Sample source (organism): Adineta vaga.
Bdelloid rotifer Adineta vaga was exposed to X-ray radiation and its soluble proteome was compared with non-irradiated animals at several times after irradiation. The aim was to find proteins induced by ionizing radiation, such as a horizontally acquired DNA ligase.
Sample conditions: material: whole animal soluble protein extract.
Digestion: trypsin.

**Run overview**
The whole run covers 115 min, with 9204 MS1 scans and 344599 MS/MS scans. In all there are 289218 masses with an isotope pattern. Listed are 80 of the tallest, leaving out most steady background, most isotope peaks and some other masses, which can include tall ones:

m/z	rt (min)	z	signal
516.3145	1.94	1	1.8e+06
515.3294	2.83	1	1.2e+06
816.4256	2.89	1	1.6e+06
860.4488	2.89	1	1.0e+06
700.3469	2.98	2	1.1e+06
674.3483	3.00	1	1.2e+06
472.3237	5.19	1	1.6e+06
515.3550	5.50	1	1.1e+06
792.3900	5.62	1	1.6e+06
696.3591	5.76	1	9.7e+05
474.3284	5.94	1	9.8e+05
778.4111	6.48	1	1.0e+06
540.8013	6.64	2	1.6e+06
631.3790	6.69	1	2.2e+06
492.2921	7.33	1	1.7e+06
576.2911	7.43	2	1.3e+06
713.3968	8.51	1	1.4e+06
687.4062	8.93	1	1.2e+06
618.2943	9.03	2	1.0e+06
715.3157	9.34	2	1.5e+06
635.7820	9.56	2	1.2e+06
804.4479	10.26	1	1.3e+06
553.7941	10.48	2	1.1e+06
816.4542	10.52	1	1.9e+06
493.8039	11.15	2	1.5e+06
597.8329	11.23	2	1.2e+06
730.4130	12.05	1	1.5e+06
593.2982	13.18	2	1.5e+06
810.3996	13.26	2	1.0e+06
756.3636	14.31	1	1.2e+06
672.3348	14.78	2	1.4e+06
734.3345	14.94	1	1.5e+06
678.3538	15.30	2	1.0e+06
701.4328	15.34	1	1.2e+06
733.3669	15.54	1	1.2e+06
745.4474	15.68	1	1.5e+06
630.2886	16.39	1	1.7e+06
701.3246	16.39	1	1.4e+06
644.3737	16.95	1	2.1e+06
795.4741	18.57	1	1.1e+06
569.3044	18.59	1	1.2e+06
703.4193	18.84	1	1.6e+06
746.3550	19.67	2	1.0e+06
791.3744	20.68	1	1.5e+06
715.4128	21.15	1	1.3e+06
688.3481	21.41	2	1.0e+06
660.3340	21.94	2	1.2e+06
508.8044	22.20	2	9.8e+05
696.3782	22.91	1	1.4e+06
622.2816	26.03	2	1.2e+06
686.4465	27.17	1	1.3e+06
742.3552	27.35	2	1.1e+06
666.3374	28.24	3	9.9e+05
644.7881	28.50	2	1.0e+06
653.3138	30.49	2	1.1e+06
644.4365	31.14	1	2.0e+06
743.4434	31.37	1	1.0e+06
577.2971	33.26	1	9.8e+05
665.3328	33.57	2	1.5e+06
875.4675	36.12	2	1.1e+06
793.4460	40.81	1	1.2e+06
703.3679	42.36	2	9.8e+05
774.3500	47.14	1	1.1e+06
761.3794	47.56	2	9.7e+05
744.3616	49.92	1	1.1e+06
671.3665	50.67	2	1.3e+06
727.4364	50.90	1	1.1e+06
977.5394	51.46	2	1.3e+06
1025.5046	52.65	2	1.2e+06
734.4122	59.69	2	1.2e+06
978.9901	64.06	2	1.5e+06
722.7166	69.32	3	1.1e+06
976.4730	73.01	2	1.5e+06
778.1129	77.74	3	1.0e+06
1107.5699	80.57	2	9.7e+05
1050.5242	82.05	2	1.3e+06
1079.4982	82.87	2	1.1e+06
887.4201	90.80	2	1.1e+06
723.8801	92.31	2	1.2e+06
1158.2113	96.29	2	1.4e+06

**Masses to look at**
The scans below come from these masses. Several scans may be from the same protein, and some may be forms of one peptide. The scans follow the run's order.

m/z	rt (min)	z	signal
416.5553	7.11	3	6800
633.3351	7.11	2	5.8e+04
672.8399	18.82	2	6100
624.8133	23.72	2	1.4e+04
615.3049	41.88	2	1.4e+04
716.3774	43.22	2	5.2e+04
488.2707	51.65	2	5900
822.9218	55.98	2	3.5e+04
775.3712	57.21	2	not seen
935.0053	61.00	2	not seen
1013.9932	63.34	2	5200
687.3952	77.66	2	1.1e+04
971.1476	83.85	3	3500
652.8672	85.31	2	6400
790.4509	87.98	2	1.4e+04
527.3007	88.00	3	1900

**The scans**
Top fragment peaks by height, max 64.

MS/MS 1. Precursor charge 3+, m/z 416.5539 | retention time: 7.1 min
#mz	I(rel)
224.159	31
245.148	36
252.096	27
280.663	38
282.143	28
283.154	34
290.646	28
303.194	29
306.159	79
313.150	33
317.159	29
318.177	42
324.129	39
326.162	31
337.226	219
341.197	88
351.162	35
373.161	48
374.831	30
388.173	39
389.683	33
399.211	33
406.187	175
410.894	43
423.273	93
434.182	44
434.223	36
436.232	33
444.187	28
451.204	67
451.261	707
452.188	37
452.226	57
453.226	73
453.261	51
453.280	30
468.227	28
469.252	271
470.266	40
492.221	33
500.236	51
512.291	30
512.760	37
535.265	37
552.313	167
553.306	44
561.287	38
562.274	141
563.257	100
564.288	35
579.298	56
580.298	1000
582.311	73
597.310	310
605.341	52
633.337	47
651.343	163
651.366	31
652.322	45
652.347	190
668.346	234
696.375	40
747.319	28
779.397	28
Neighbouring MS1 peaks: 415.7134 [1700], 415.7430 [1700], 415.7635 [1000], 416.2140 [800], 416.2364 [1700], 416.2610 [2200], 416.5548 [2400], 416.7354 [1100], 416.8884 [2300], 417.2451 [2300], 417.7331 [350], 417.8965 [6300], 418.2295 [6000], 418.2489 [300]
Suggested sequence: unassigned

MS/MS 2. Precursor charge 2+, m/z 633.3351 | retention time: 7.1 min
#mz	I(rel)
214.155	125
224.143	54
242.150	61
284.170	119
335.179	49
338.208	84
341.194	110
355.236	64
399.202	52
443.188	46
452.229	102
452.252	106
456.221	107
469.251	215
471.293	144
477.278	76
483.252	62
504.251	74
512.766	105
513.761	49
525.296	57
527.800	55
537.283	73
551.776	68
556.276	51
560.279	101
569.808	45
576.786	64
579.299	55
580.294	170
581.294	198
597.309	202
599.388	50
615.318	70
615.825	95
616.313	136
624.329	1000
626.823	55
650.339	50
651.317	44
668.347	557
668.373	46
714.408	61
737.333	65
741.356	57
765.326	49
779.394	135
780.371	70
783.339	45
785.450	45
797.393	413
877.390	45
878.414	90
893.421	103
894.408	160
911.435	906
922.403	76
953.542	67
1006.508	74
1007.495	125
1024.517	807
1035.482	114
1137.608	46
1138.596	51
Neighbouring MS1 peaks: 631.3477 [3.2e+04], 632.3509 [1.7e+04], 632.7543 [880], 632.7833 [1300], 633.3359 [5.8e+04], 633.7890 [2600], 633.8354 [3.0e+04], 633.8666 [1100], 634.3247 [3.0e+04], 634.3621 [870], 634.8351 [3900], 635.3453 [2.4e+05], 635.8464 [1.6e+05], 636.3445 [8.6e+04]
Suggested sequence: QIINEAQQGHK
Probability correct: 0.99
Lower-ranked matches: none in contention
From: Ribosomal protein L1 (XAT740_LOCUS15529, A0A814K4Q4, Adineta ricciae)
Fragment ions: 284.170: y2, 341.194: y3, 469.251: y4, 597.309: y5, 668.347: y6, 797.393: y7, 399.202: y7^2, 911.435: y8, 456.221: y8^2, 1024.517: y9, 512.766: y9^2, 1137.608: y10, 242.150: b2, 355.236: b3, 560.279: b10^2, 452.229: y4-NH3, 580.294: y5-NH3, 651.317: y6-NH3, 780.371: y7-NH3, 893.421: y8-H2O, 894.408: y8-NH3, 1006.508: y9-H2O, 1007.495: y9-NH3, 504.251: y9-NH3^2, 224.143: b2-H2O, 338.208: b3-NH3, 452.252: b4-NH3, 581.294: b5-NH3, 779.394: b7-H2O, 551.776: b10-NH3^2, 214.155: a2, 624.329: prec-H2O^2, 443.188: int(NEAQ)

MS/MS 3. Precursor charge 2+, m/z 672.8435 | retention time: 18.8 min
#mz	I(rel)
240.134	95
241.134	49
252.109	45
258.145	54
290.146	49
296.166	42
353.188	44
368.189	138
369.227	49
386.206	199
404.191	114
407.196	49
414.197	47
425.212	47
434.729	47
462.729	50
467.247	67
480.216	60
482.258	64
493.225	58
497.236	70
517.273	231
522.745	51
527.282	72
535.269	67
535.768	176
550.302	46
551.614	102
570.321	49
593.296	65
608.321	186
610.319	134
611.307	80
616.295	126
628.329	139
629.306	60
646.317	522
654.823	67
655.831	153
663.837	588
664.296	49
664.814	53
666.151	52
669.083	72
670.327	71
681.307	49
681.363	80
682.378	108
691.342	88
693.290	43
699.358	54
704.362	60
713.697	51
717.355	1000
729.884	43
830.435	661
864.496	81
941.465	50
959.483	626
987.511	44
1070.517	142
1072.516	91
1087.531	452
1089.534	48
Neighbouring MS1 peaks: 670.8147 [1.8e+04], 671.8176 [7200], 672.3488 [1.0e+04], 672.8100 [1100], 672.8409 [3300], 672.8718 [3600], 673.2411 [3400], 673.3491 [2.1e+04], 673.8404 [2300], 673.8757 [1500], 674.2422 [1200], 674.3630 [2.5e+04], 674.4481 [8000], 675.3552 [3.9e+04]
Suggested sequence: EKQELAELNDR
Probability correct: 0.99
Lower-ranked matches: none in contention
From: Uncharacterized protein (EDS130_LOCUS31419, A0A815EKZ8, Adineta ricciae)
Fragment ions: 290.146: y2, 404.191: y3, 517.273: y4, 646.317: y5, 717.355: y6, 830.435: y7, 959.483: y8, 1087.531: y9, 608.321: y10^2, 258.145: b2, 386.206: b3, 628.329: b5, 941.465: y8-H2O, 1070.517: y9-NH3, 535.269: y9-H2O^2, 535.768: y9-NH3^2, 240.134: b2-H2O, 368.189: b3-H2O, 497.236: b4-H2O, 610.319: b5-H2O, 611.307: b5-NH3, 681.363: b6-H2O, 663.837: prec-H2O^2

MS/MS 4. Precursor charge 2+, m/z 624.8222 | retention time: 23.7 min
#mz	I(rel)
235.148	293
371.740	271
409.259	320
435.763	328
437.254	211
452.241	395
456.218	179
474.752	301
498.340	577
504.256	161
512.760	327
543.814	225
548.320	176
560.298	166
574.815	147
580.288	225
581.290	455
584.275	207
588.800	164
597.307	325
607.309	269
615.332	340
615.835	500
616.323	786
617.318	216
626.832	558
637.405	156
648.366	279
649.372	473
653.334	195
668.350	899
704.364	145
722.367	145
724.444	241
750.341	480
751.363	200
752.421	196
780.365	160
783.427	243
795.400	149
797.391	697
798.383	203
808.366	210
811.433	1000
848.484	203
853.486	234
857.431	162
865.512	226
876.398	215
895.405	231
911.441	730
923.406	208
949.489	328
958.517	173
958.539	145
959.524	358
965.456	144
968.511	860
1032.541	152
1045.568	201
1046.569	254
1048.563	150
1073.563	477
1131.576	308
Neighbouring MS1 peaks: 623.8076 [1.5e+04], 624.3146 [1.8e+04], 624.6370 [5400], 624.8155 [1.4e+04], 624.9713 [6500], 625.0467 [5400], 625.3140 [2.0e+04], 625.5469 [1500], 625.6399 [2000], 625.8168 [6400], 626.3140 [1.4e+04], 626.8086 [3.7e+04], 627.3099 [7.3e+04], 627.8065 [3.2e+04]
Against scan 2, the neutral mass is about 17.03 Da lighter. Shared peaks include scan 2's y5, y6, y7, y8, y8^2 and y9^2.
Suggested sequence: (pyro)-QIINEAQQGHK
Probability correct: 0.99
Lower-ranked matches: none in contention
From: Ribosomal protein L1 (XAT740_LOCUS15529, A0A814K4Q4, Adineta ricciae)
Fragment ions: 597.307: y5, 668.350: y6, 797.391: y7, 911.441: y8, 456.218: y8^2, 512.760: y9^2, 581.290: b5, 965.456: b9, 580.288: y5-NH3, 780.365: y7-NH3, 504.256: y9-NH3^2, 560.298: y10-H2O^2

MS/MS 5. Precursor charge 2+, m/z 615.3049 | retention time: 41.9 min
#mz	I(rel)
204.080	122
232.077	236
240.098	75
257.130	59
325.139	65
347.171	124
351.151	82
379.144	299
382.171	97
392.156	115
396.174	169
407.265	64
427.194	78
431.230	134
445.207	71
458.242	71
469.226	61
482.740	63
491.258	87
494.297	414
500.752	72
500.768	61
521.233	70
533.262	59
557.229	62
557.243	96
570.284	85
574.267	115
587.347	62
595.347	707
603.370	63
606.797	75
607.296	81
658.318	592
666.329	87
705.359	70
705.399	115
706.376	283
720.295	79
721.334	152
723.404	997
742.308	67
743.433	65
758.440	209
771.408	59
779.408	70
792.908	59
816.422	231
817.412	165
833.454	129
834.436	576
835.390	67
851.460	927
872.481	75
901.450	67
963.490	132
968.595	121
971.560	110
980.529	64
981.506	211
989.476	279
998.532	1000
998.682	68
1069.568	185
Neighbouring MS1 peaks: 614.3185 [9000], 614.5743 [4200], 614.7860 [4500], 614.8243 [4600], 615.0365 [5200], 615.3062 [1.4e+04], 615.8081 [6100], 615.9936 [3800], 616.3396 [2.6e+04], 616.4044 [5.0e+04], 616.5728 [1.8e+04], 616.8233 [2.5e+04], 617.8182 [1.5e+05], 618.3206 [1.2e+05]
Suggested sequence: C(cam)AFQQTSFIK
Probability correct: 0.99
Lower-ranked matches: none in contention
From: SAM domain-containing protein (XAT740_LOCUS47856, A0A816AUQ7, Adineta ricciae)
Fragment ions: 407.265: y3, 494.297: y4, 595.347: y5, 723.404: y6, 851.460: y7, 998.532: y8, 1069.568: y9, 232.077: b2, 379.144: b3, 705.399: y6-H2O, 706.376: y6-NH3, 833.454: y7-H2O, 834.436: y7-NH3, 980.529: y8-H2O, 981.506: y8-NH3, 491.258: y8-NH3^2, 204.080: a2, 351.151: a3, 347.171: int(AFQ), 445.207: int(QQTS)

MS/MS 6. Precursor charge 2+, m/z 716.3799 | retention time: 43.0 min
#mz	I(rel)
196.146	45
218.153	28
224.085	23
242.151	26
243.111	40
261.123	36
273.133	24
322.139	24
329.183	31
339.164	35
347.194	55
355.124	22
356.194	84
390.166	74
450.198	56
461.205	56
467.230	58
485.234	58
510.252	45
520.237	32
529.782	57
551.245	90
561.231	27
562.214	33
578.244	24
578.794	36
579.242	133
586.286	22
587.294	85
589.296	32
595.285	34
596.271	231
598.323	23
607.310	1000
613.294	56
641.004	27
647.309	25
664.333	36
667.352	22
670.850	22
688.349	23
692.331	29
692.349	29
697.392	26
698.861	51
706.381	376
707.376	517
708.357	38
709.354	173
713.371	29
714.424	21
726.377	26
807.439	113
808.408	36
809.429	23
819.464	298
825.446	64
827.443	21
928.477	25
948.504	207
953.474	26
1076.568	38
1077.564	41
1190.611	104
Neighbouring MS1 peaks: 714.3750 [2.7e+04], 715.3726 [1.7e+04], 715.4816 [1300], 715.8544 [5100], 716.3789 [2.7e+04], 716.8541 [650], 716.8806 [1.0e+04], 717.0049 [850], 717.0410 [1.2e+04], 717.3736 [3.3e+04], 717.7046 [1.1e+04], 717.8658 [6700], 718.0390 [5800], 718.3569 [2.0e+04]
Suggested sequence: QLNQELVPYEAK
Probability correct: 0.99
Lower-ranked matches: none in contention
From: Ribosomal protein L1 (XAT740_LOCUS15529, A0A814K4Q4, Adineta ricciae)
Fragment ions: 218.153: y2, 347.194: y3, 510.252: y4, 607.310: y5, 706.381: y6, 819.464: y7, 948.504: y8, 1076.568: y9, 1190.611: y10, 242.151: b2, 356.194: b3, 613.294: b5, 726.377: b6, 825.446: b7, 329.183: y3-H2O, 589.296: y5-H2O, 529.782: y9-H2O^2, 587.294: y10-NH3^2, 339.164: b3-NH3, 467.230: b4-NH3, 595.285: b5-H2O, 596.271: b5-NH3, 709.354: b6-NH3, 807.439: b7-H2O, 707.376: prec-H2O^2, 243.111: int(NQ), 261.123: int(PY), 390.166: int(PYE), 461.205: int(PYEA), 485.234: int(LNQE), 1077.564: y9 isotope

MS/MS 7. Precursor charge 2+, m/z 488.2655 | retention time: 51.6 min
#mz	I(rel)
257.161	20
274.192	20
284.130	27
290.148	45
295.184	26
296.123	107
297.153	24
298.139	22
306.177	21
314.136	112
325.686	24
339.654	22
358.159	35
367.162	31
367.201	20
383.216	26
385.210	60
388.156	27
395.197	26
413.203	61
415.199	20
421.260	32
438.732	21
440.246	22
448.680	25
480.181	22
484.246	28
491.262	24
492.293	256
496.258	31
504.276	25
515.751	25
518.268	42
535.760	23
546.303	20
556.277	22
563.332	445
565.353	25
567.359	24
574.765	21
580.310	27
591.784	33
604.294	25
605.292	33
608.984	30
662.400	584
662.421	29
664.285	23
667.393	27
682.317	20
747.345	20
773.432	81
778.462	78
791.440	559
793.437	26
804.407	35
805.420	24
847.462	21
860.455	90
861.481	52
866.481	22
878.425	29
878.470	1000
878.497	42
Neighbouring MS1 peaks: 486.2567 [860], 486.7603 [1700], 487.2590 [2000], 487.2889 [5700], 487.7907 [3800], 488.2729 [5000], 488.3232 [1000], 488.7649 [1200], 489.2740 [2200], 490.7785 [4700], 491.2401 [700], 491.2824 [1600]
Suggested sequence: PSEVAAFVR
Probability correct: 0.99
Lower-ranked matches: none in contention
From: a variant or close relative of SAM domain-containing protein (XAT740_LOCUS47856, A0A816AUQ7, Adineta ricciae)
Fragment ions: 274.192: y2, 421.260: y3, 492.293: y4, 563.332: y5, 662.400: y6, 791.440: y7, 878.470: y8, 314.136: b3, 413.203: b4, 484.246: b5, 257.161: y2-NH3, 546.303: y5-NH3, 773.432: y7-H2O, 860.455: y8-H2O, 296.123: b3-H2O, 395.197: b4-H2O, 385.210: a4

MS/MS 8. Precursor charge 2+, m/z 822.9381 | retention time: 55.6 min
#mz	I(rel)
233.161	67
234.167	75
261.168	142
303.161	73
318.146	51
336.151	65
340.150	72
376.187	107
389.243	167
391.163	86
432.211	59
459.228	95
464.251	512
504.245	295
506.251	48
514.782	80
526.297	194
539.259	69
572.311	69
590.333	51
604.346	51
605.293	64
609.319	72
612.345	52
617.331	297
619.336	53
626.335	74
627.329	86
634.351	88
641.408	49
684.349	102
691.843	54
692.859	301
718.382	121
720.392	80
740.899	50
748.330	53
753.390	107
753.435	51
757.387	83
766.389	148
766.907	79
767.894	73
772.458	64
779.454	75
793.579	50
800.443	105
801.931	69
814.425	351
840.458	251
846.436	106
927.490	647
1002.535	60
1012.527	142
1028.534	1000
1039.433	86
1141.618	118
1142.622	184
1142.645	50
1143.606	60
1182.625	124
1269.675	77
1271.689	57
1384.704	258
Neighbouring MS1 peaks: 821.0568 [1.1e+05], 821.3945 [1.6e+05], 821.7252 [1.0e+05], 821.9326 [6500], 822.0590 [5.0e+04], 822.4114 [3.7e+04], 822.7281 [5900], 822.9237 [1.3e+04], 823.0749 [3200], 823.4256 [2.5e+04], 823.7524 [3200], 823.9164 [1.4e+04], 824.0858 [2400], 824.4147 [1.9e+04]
Suggested sequence: unidentified

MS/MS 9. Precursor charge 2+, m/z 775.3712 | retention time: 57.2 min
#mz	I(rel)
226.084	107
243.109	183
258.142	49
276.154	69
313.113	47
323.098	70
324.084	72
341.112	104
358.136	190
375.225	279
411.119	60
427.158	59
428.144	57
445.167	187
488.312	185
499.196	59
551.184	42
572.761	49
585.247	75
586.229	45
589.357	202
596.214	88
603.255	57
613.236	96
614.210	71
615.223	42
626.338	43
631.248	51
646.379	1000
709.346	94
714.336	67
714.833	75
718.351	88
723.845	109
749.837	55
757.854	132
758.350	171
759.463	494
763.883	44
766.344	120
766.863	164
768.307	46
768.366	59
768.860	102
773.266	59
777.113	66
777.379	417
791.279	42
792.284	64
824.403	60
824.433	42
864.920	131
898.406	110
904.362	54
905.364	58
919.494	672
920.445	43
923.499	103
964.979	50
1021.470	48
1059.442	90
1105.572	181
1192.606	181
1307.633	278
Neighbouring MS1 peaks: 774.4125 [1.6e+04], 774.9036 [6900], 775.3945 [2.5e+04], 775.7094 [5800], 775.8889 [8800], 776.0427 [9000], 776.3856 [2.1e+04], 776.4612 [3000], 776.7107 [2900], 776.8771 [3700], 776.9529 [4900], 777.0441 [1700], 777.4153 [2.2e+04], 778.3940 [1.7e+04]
Suggested sequence: NQDSWC(cam)IGTIVEK
Probability correct: 0.99
Lower-ranked matches: none in contention
From: SAM domain-containing protein (XAT740_LOCUS47856, A0A816AUQ7, Adineta ricciae)
Fragment ions: 276.154: y2, 375.225: y3, 488.312: y4, 589.357: y5, 646.379: y6, 759.463: y7, 919.494: y8, 1105.572: y9, 1192.606: y10, 1307.633: y11, 718.351: y12^2, 243.109: b2, 358.136: b3, 445.167: b4, 631.248: b5, 791.279: b6, 904.362: b7, 258.142: y2-H2O, 709.346: y12-H2O^2, 226.084: b2-NH3, 341.112: b3-NH3, 427.158: b4-H2O, 428.144: b4-NH3, 613.236: b5-H2O, 773.266: b6-H2O, 603.255: a5, 766.863: prec-NH3^2, 905.364: b7 isotope

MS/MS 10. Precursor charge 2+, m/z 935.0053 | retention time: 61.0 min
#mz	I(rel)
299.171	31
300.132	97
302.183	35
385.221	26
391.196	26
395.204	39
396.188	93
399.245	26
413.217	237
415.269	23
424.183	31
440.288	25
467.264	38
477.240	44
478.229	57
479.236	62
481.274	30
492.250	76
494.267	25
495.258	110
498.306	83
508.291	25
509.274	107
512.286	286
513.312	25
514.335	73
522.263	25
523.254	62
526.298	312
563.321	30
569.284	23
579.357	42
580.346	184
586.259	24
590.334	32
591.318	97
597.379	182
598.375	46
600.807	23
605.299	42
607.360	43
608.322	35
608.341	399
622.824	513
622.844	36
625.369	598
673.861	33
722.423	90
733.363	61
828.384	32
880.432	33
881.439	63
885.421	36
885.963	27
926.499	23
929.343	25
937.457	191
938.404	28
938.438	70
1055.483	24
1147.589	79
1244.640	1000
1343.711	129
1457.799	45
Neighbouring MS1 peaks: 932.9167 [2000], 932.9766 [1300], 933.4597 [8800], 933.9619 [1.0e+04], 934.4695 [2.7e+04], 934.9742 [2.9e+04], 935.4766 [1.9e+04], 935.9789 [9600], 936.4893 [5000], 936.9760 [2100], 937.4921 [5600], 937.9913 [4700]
Suggested sequence: (cam)-LGGQIVPPLGFQQNSTR
Probability correct: 0.30
Lower-ranked matches: none in contention
From: SAM domain-containing protein (XAT740_LOCUS47856, A0A816AUQ7, Adineta ricciae), if the peptide is right
Fragment ions: 477.240: y4, 605.299: y5, 733.363: y6, 880.432: y7, 937.457: y8, 1147.589: y10, 1244.640: y11, 622.824: y11^2, 1343.711: y12, 413.217: b4, 526.298: b5, 625.369: b6, 722.423: b7, 395.204: b4-H2O, 396.188: b4-NH3, 508.291: b5-H2O, 509.274: b5-NH3, 607.360: b6-H2O, 608.341: b6-NH3, 385.221: a4, 498.306: a5, 926.499: prec-NH3^2, 299.171: int(GQI), 512.286: int(PPLGF)

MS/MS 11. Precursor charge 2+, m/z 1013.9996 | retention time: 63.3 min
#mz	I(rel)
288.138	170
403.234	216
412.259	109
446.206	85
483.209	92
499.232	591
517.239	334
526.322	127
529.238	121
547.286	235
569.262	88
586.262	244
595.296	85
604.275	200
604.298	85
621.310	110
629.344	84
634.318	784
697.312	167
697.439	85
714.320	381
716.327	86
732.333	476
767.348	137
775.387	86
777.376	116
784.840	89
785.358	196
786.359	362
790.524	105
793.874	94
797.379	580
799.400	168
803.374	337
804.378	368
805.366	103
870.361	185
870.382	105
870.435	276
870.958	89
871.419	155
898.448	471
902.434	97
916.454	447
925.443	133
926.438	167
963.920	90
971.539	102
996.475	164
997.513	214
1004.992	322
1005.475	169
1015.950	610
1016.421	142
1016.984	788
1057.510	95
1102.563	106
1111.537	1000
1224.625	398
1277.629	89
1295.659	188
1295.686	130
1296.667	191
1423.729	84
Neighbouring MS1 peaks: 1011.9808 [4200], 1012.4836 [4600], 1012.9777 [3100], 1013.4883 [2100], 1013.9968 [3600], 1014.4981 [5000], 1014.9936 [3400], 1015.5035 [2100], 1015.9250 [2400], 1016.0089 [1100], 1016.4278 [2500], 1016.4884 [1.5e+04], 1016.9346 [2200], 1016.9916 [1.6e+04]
Suggested sequence: TWGTASQAIVSQYSGSLDR
Probability correct: 0.99
Lower-ranked matches: none in contention
From: Uncharacterized protein (EDS130_LOCUS31419, A0A815EKZ8, Adineta ricciae)
Fragment ions: 403.234: y3, 547.286: y5, 634.318: y6, 797.379: y7, 925.443: y8, 1111.537: y10, 1224.625: y11, 1295.659: y12, 1423.729: y13, 870.435: y17^2, 288.138: b2, 446.206: b4, 517.239: b5, 604.275: b6, 732.333: b7, 803.374: b8, 916.454: b9, 1102.563: b11, 604.298: y11-NH3^2, 499.232: b5-H2O, 586.262: b6-H2O, 714.320: b7-H2O, 785.358: b8-H2O, 898.448: b9-H2O, 997.513: b10-H2O, 1004.992: prec-H2O^2, 1005.475: prec-NH3^2, 412.259: int(QAIV), 1296.667: y12 isotope

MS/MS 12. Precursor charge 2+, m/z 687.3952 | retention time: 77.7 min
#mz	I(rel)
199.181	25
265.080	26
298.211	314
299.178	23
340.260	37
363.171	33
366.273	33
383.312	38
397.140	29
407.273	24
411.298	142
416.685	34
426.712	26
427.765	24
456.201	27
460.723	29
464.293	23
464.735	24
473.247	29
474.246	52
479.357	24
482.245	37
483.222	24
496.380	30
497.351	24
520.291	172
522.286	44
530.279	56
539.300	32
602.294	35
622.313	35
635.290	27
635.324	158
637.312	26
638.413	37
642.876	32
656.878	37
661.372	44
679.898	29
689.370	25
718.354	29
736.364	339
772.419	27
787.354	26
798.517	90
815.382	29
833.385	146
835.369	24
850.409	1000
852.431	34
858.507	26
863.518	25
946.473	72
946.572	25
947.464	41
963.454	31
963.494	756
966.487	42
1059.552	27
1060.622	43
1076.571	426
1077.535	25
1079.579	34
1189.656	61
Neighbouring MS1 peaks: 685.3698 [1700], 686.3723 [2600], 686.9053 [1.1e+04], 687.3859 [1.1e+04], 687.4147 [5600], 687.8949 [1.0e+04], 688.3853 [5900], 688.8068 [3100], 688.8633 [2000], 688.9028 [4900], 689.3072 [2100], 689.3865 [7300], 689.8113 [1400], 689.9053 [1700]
Suggested sequence: ALLLLNTDTLMR
Probability correct: 0.99
Lower-ranked matches: none in contention
From: SAM domain-containing protein (XAT740_LOCUS47856, A0A816AUQ7, Adineta ricciae)
Fragment ions: 520.291: y4, 635.324: y5, 736.364: y6, 850.409: y7, 963.494: y8, 482.245: y8^2, 1076.571: y9, 1189.656: y10, 298.211: b3, 411.298: b4, 638.413: b6, 718.354: y6-H2O, 833.385: y7-NH3, 946.473: y8-NH3, 473.247: y8-H2O^2, 1059.552: y9-NH3, 530.279: y9-NH3^2, 642.876: y11-H2O^2, 340.260: int(LLL)

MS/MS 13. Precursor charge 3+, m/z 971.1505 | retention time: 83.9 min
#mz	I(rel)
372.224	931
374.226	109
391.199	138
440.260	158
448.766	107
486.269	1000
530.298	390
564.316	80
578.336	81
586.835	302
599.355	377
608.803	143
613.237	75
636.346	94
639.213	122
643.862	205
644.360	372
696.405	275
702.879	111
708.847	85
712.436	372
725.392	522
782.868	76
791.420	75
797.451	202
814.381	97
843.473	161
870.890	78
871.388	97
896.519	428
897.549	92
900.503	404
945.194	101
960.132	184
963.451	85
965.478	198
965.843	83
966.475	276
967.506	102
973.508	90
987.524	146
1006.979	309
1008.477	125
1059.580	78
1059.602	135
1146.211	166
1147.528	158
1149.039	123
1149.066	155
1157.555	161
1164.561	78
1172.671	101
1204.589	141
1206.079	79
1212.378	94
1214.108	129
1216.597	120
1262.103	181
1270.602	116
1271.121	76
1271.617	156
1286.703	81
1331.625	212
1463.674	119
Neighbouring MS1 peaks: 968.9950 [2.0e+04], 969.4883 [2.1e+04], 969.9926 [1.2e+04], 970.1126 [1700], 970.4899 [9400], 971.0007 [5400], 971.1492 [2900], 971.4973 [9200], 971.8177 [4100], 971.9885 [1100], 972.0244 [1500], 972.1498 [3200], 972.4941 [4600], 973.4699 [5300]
Suggested sequence: TERPIVTVYLNYMDDNSGMLLNPQK
Probability correct: 0.99
Lower-ranked matches: none in contention
From: SAM domain-containing protein (XAT740_LOCUS47856, A0A816AUQ7, Adineta ricciae)
Fragment ions: 372.224: y3, 486.269: y4, 599.355: y5, 712.436: y6, 843.473: y7, 900.503: y8, 987.524: y9, 1216.597: y11, 608.803: y11^2, 1331.625: y12, 1008.477: y17^2, 696.405: b6, 797.451: b7, 896.519: b8, 448.766: b8^2, 1059.580: b9, 530.298: b9^2, 1172.671: b10, 586.835: b10^2, 1286.703: b11, 643.862: b11^2, 725.392: b12^2, 1270.602: b22^2, 1149.039: y20-H2O^2, 1206.079: y21-NH3^2, 1204.589: b21-H2O^2, 1262.103: b22-NH3^2, 965.478: prec-NH3^3, 391.199: int(YLN)

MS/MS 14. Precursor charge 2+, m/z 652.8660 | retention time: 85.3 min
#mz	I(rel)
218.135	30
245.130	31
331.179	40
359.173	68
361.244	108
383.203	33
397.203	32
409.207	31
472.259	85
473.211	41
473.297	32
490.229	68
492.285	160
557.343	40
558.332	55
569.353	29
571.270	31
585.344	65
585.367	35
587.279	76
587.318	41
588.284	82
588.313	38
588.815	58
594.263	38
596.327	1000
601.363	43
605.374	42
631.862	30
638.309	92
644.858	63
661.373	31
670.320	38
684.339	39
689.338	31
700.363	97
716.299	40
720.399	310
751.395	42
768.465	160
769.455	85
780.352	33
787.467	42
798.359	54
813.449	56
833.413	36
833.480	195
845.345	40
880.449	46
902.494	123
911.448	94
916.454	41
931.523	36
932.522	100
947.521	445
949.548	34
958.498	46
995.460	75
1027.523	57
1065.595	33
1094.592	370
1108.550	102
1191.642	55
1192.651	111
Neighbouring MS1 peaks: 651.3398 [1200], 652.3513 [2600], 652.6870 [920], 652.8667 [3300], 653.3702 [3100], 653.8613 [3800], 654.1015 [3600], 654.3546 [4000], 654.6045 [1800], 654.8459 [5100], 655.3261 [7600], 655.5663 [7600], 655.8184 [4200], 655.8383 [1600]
Suggested sequence: LPFNIDIMTLK
Probability correct: 0.99
Lower-ranked matches: none in contention
From: Ribosomal protein L1 (XAT740_LOCUS15529, A0A814K4Q4, Adineta ricciae)
Fragment ions: 361.244: y3, 492.285: y4, 605.374: y5, 720.399: y6, 833.480: y7, 947.521: y8, 1094.592: y9, 1191.642: y10, 596.327: y10^2, 472.259: b4, 585.344: b5, 700.363: b6, 813.449: b7, 587.318: y10-H2O^2, 1027.523: b9-H2O, 557.343: a5, 245.130: int(PF), 359.173: int(PFN), 490.229: int(FNID), 587.279: int(PFNID)

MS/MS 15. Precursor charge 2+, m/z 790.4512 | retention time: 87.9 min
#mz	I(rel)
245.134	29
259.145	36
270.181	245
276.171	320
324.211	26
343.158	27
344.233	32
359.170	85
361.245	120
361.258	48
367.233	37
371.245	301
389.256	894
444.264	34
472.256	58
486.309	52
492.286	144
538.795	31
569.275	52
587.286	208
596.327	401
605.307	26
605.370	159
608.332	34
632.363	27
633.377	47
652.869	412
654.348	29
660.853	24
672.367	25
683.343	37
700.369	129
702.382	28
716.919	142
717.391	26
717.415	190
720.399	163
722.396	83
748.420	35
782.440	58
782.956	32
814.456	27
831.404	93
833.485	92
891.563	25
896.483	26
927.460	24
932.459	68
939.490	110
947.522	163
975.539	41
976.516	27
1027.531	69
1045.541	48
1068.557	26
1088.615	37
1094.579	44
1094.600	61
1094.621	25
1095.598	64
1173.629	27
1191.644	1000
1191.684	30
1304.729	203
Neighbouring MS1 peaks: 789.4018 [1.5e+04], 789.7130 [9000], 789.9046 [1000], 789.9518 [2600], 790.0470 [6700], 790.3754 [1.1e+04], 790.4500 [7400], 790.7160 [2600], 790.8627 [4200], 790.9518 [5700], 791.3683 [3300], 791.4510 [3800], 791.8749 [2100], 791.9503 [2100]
Against scan 14, this peptide measures about 275.17 Da heavier. Recurring here: scan 14's y4, y5, y6, y7, y8, y9, y10 and y10^2. Moved by the same mass: scan 14's b6 to 975.539 (b8 here), b7 to 1088.615 (b9 here).
Suggested sequence: FKLPFNIDIMTLK
Probability correct: 0.99
Lower-ranked matches: none in contention
From: Ribosomal protein L1 (XAT740_LOCUS15529, A0A814K4Q4, Adineta ricciae)
Fragment ions: 361.245: y3, 492.286: y4, 605.370: y5, 720.399: y6, 833.485: y7, 947.522: y8, 1094.600: y9, 1191.644: y10, 596.327: y10^2, 1304.729: y11, 652.869: y11^2, 716.919: y12^2, 276.171: b2, 389.256: b3, 486.309: b4, 633.377: b5, 975.539: b8, 1088.615: b9, 660.853: b11^2, 717.391: b12^2, 702.382: y6-H2O, 538.795: y9-H2O^2, 1173.629: y10-H2O, 259.145: b2-NH3, 371.245: b3-H2O, 361.258: a3, 245.134: int(IM), 359.170: int(PFN), 472.256: int(LPFN), 587.286: int(PFNID), 700.369: int(PFNIDI), 717.415: y12^2 isotope, 1095.598: y9 isotope

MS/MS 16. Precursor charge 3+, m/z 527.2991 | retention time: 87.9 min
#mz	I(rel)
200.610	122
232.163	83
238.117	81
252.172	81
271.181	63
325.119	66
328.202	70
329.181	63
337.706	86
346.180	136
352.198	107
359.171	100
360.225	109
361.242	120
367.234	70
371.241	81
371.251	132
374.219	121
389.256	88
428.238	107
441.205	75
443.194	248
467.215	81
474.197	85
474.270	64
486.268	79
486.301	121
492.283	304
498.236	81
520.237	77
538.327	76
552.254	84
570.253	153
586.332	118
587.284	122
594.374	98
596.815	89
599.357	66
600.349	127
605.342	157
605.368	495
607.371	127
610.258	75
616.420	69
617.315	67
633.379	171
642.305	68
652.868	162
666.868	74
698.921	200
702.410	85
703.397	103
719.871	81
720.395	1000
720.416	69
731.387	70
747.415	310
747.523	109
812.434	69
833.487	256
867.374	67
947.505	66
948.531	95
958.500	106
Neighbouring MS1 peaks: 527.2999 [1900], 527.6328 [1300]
The same neutral mass as scan 15, at another charge and at about the same time. Shared peaks include that scan's b5, y3, y4, y5, y6, y7, y8 and y11^2.
Suggested sequence: FKLPFNIDIMTLK
Probability correct: 0.99
Lower-ranked matches: none in contention
From: Ribosomal protein L1 (XAT740_LOCUS15529, A0A814K4Q4, Adineta ricciae)
Fragment ions: 361.242: y3, 492.283: y4, 605.368: y5, 720.395: y6, 833.487: y7, 947.505: y8, 474.270: y8^2, 652.868: y11^2, 389.256: b3, 486.301: b4, 633.379: b5, 747.415: b6, 374.219: b6^2, 371.241: b3-H2O, 958.500: b8-NH3, 346.180: int(IMT), 359.171: int(PFN), 587.284: int(PFNID)

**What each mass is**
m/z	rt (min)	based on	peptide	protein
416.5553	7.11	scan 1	unlabelled	-
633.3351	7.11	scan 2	QIINEAQQGHK	Ribosomal protein L1 (A0A814K4Q4)
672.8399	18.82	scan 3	EKQELAELNDR	Uncharacterized protein (A0A815EKZ8)
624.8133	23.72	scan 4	(pyro)-QIINEAQQGHK	Ribosomal protein L1 (A0A814K4Q4)
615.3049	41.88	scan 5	C(cam)AFQQTSFIK	SAM domain-containing protein (A0A816AUQ7)
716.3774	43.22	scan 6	QLNQELVPYEAK	Ribosomal protein L1 (A0A814K4Q4)
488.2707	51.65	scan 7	PSEVAAFVR	a variant or close relative of SAM domain-containing protein (A0A816AUQ7)
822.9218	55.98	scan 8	unlabelled	-
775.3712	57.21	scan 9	NQDSWC(cam)IGTIVEK	SAM domain-containing protein (A0A816AUQ7)
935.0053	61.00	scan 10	(cam)-LGGQIVPPLGFQQNSTR (only a guess)	SAM domain-containing protein (A0A816AUQ7), if the peptide is right
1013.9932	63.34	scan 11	TWGTASQAIVSQYSGSLDR	Uncharacterized protein (A0A815EKZ8)
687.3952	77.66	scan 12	ALLLLNTDTLMR	SAM domain-containing protein (A0A816AUQ7)
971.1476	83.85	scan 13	TERPIVTVYLNYMDDNSGMLLNPQK	SAM domain-containing protein (A0A816AUQ7)
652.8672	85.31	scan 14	LPFNIDIMTLK	Ribosomal protein L1 (A0A814K4Q4)
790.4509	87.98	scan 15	FKLPFNIDIMTLK	Ribosomal protein L1 (A0A814K4Q4)
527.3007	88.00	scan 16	FKLPFNIDIMTLK	Ribosomal protein L1 (A0A814K4Q4)

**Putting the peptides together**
- Scans 2, 4, 6, 14, 15 and 16: 4 peptides of Ribosomal protein L1 (XAT740_LOCUS15529, A0A814K4Q4, Adineta ricciae). These scans cover residues 38-48 and 118-142 of its 456 residues.
- Scans 3 and 11: 2 peptides of Uncharacterized protein (EDS130_LOCUS31419, A0A815EKZ8, Adineta ricciae). These scans cover residues 409-419 and 447-465 of its 920 residues.
- Scans 5, 7, 9, 12 and 13: 5 peptides of SAM domain-containing protein (XAT740_LOCUS47856, A0A816AUQ7, Adineta ricciae) or of its close relatives. Scan 10 may belong here too.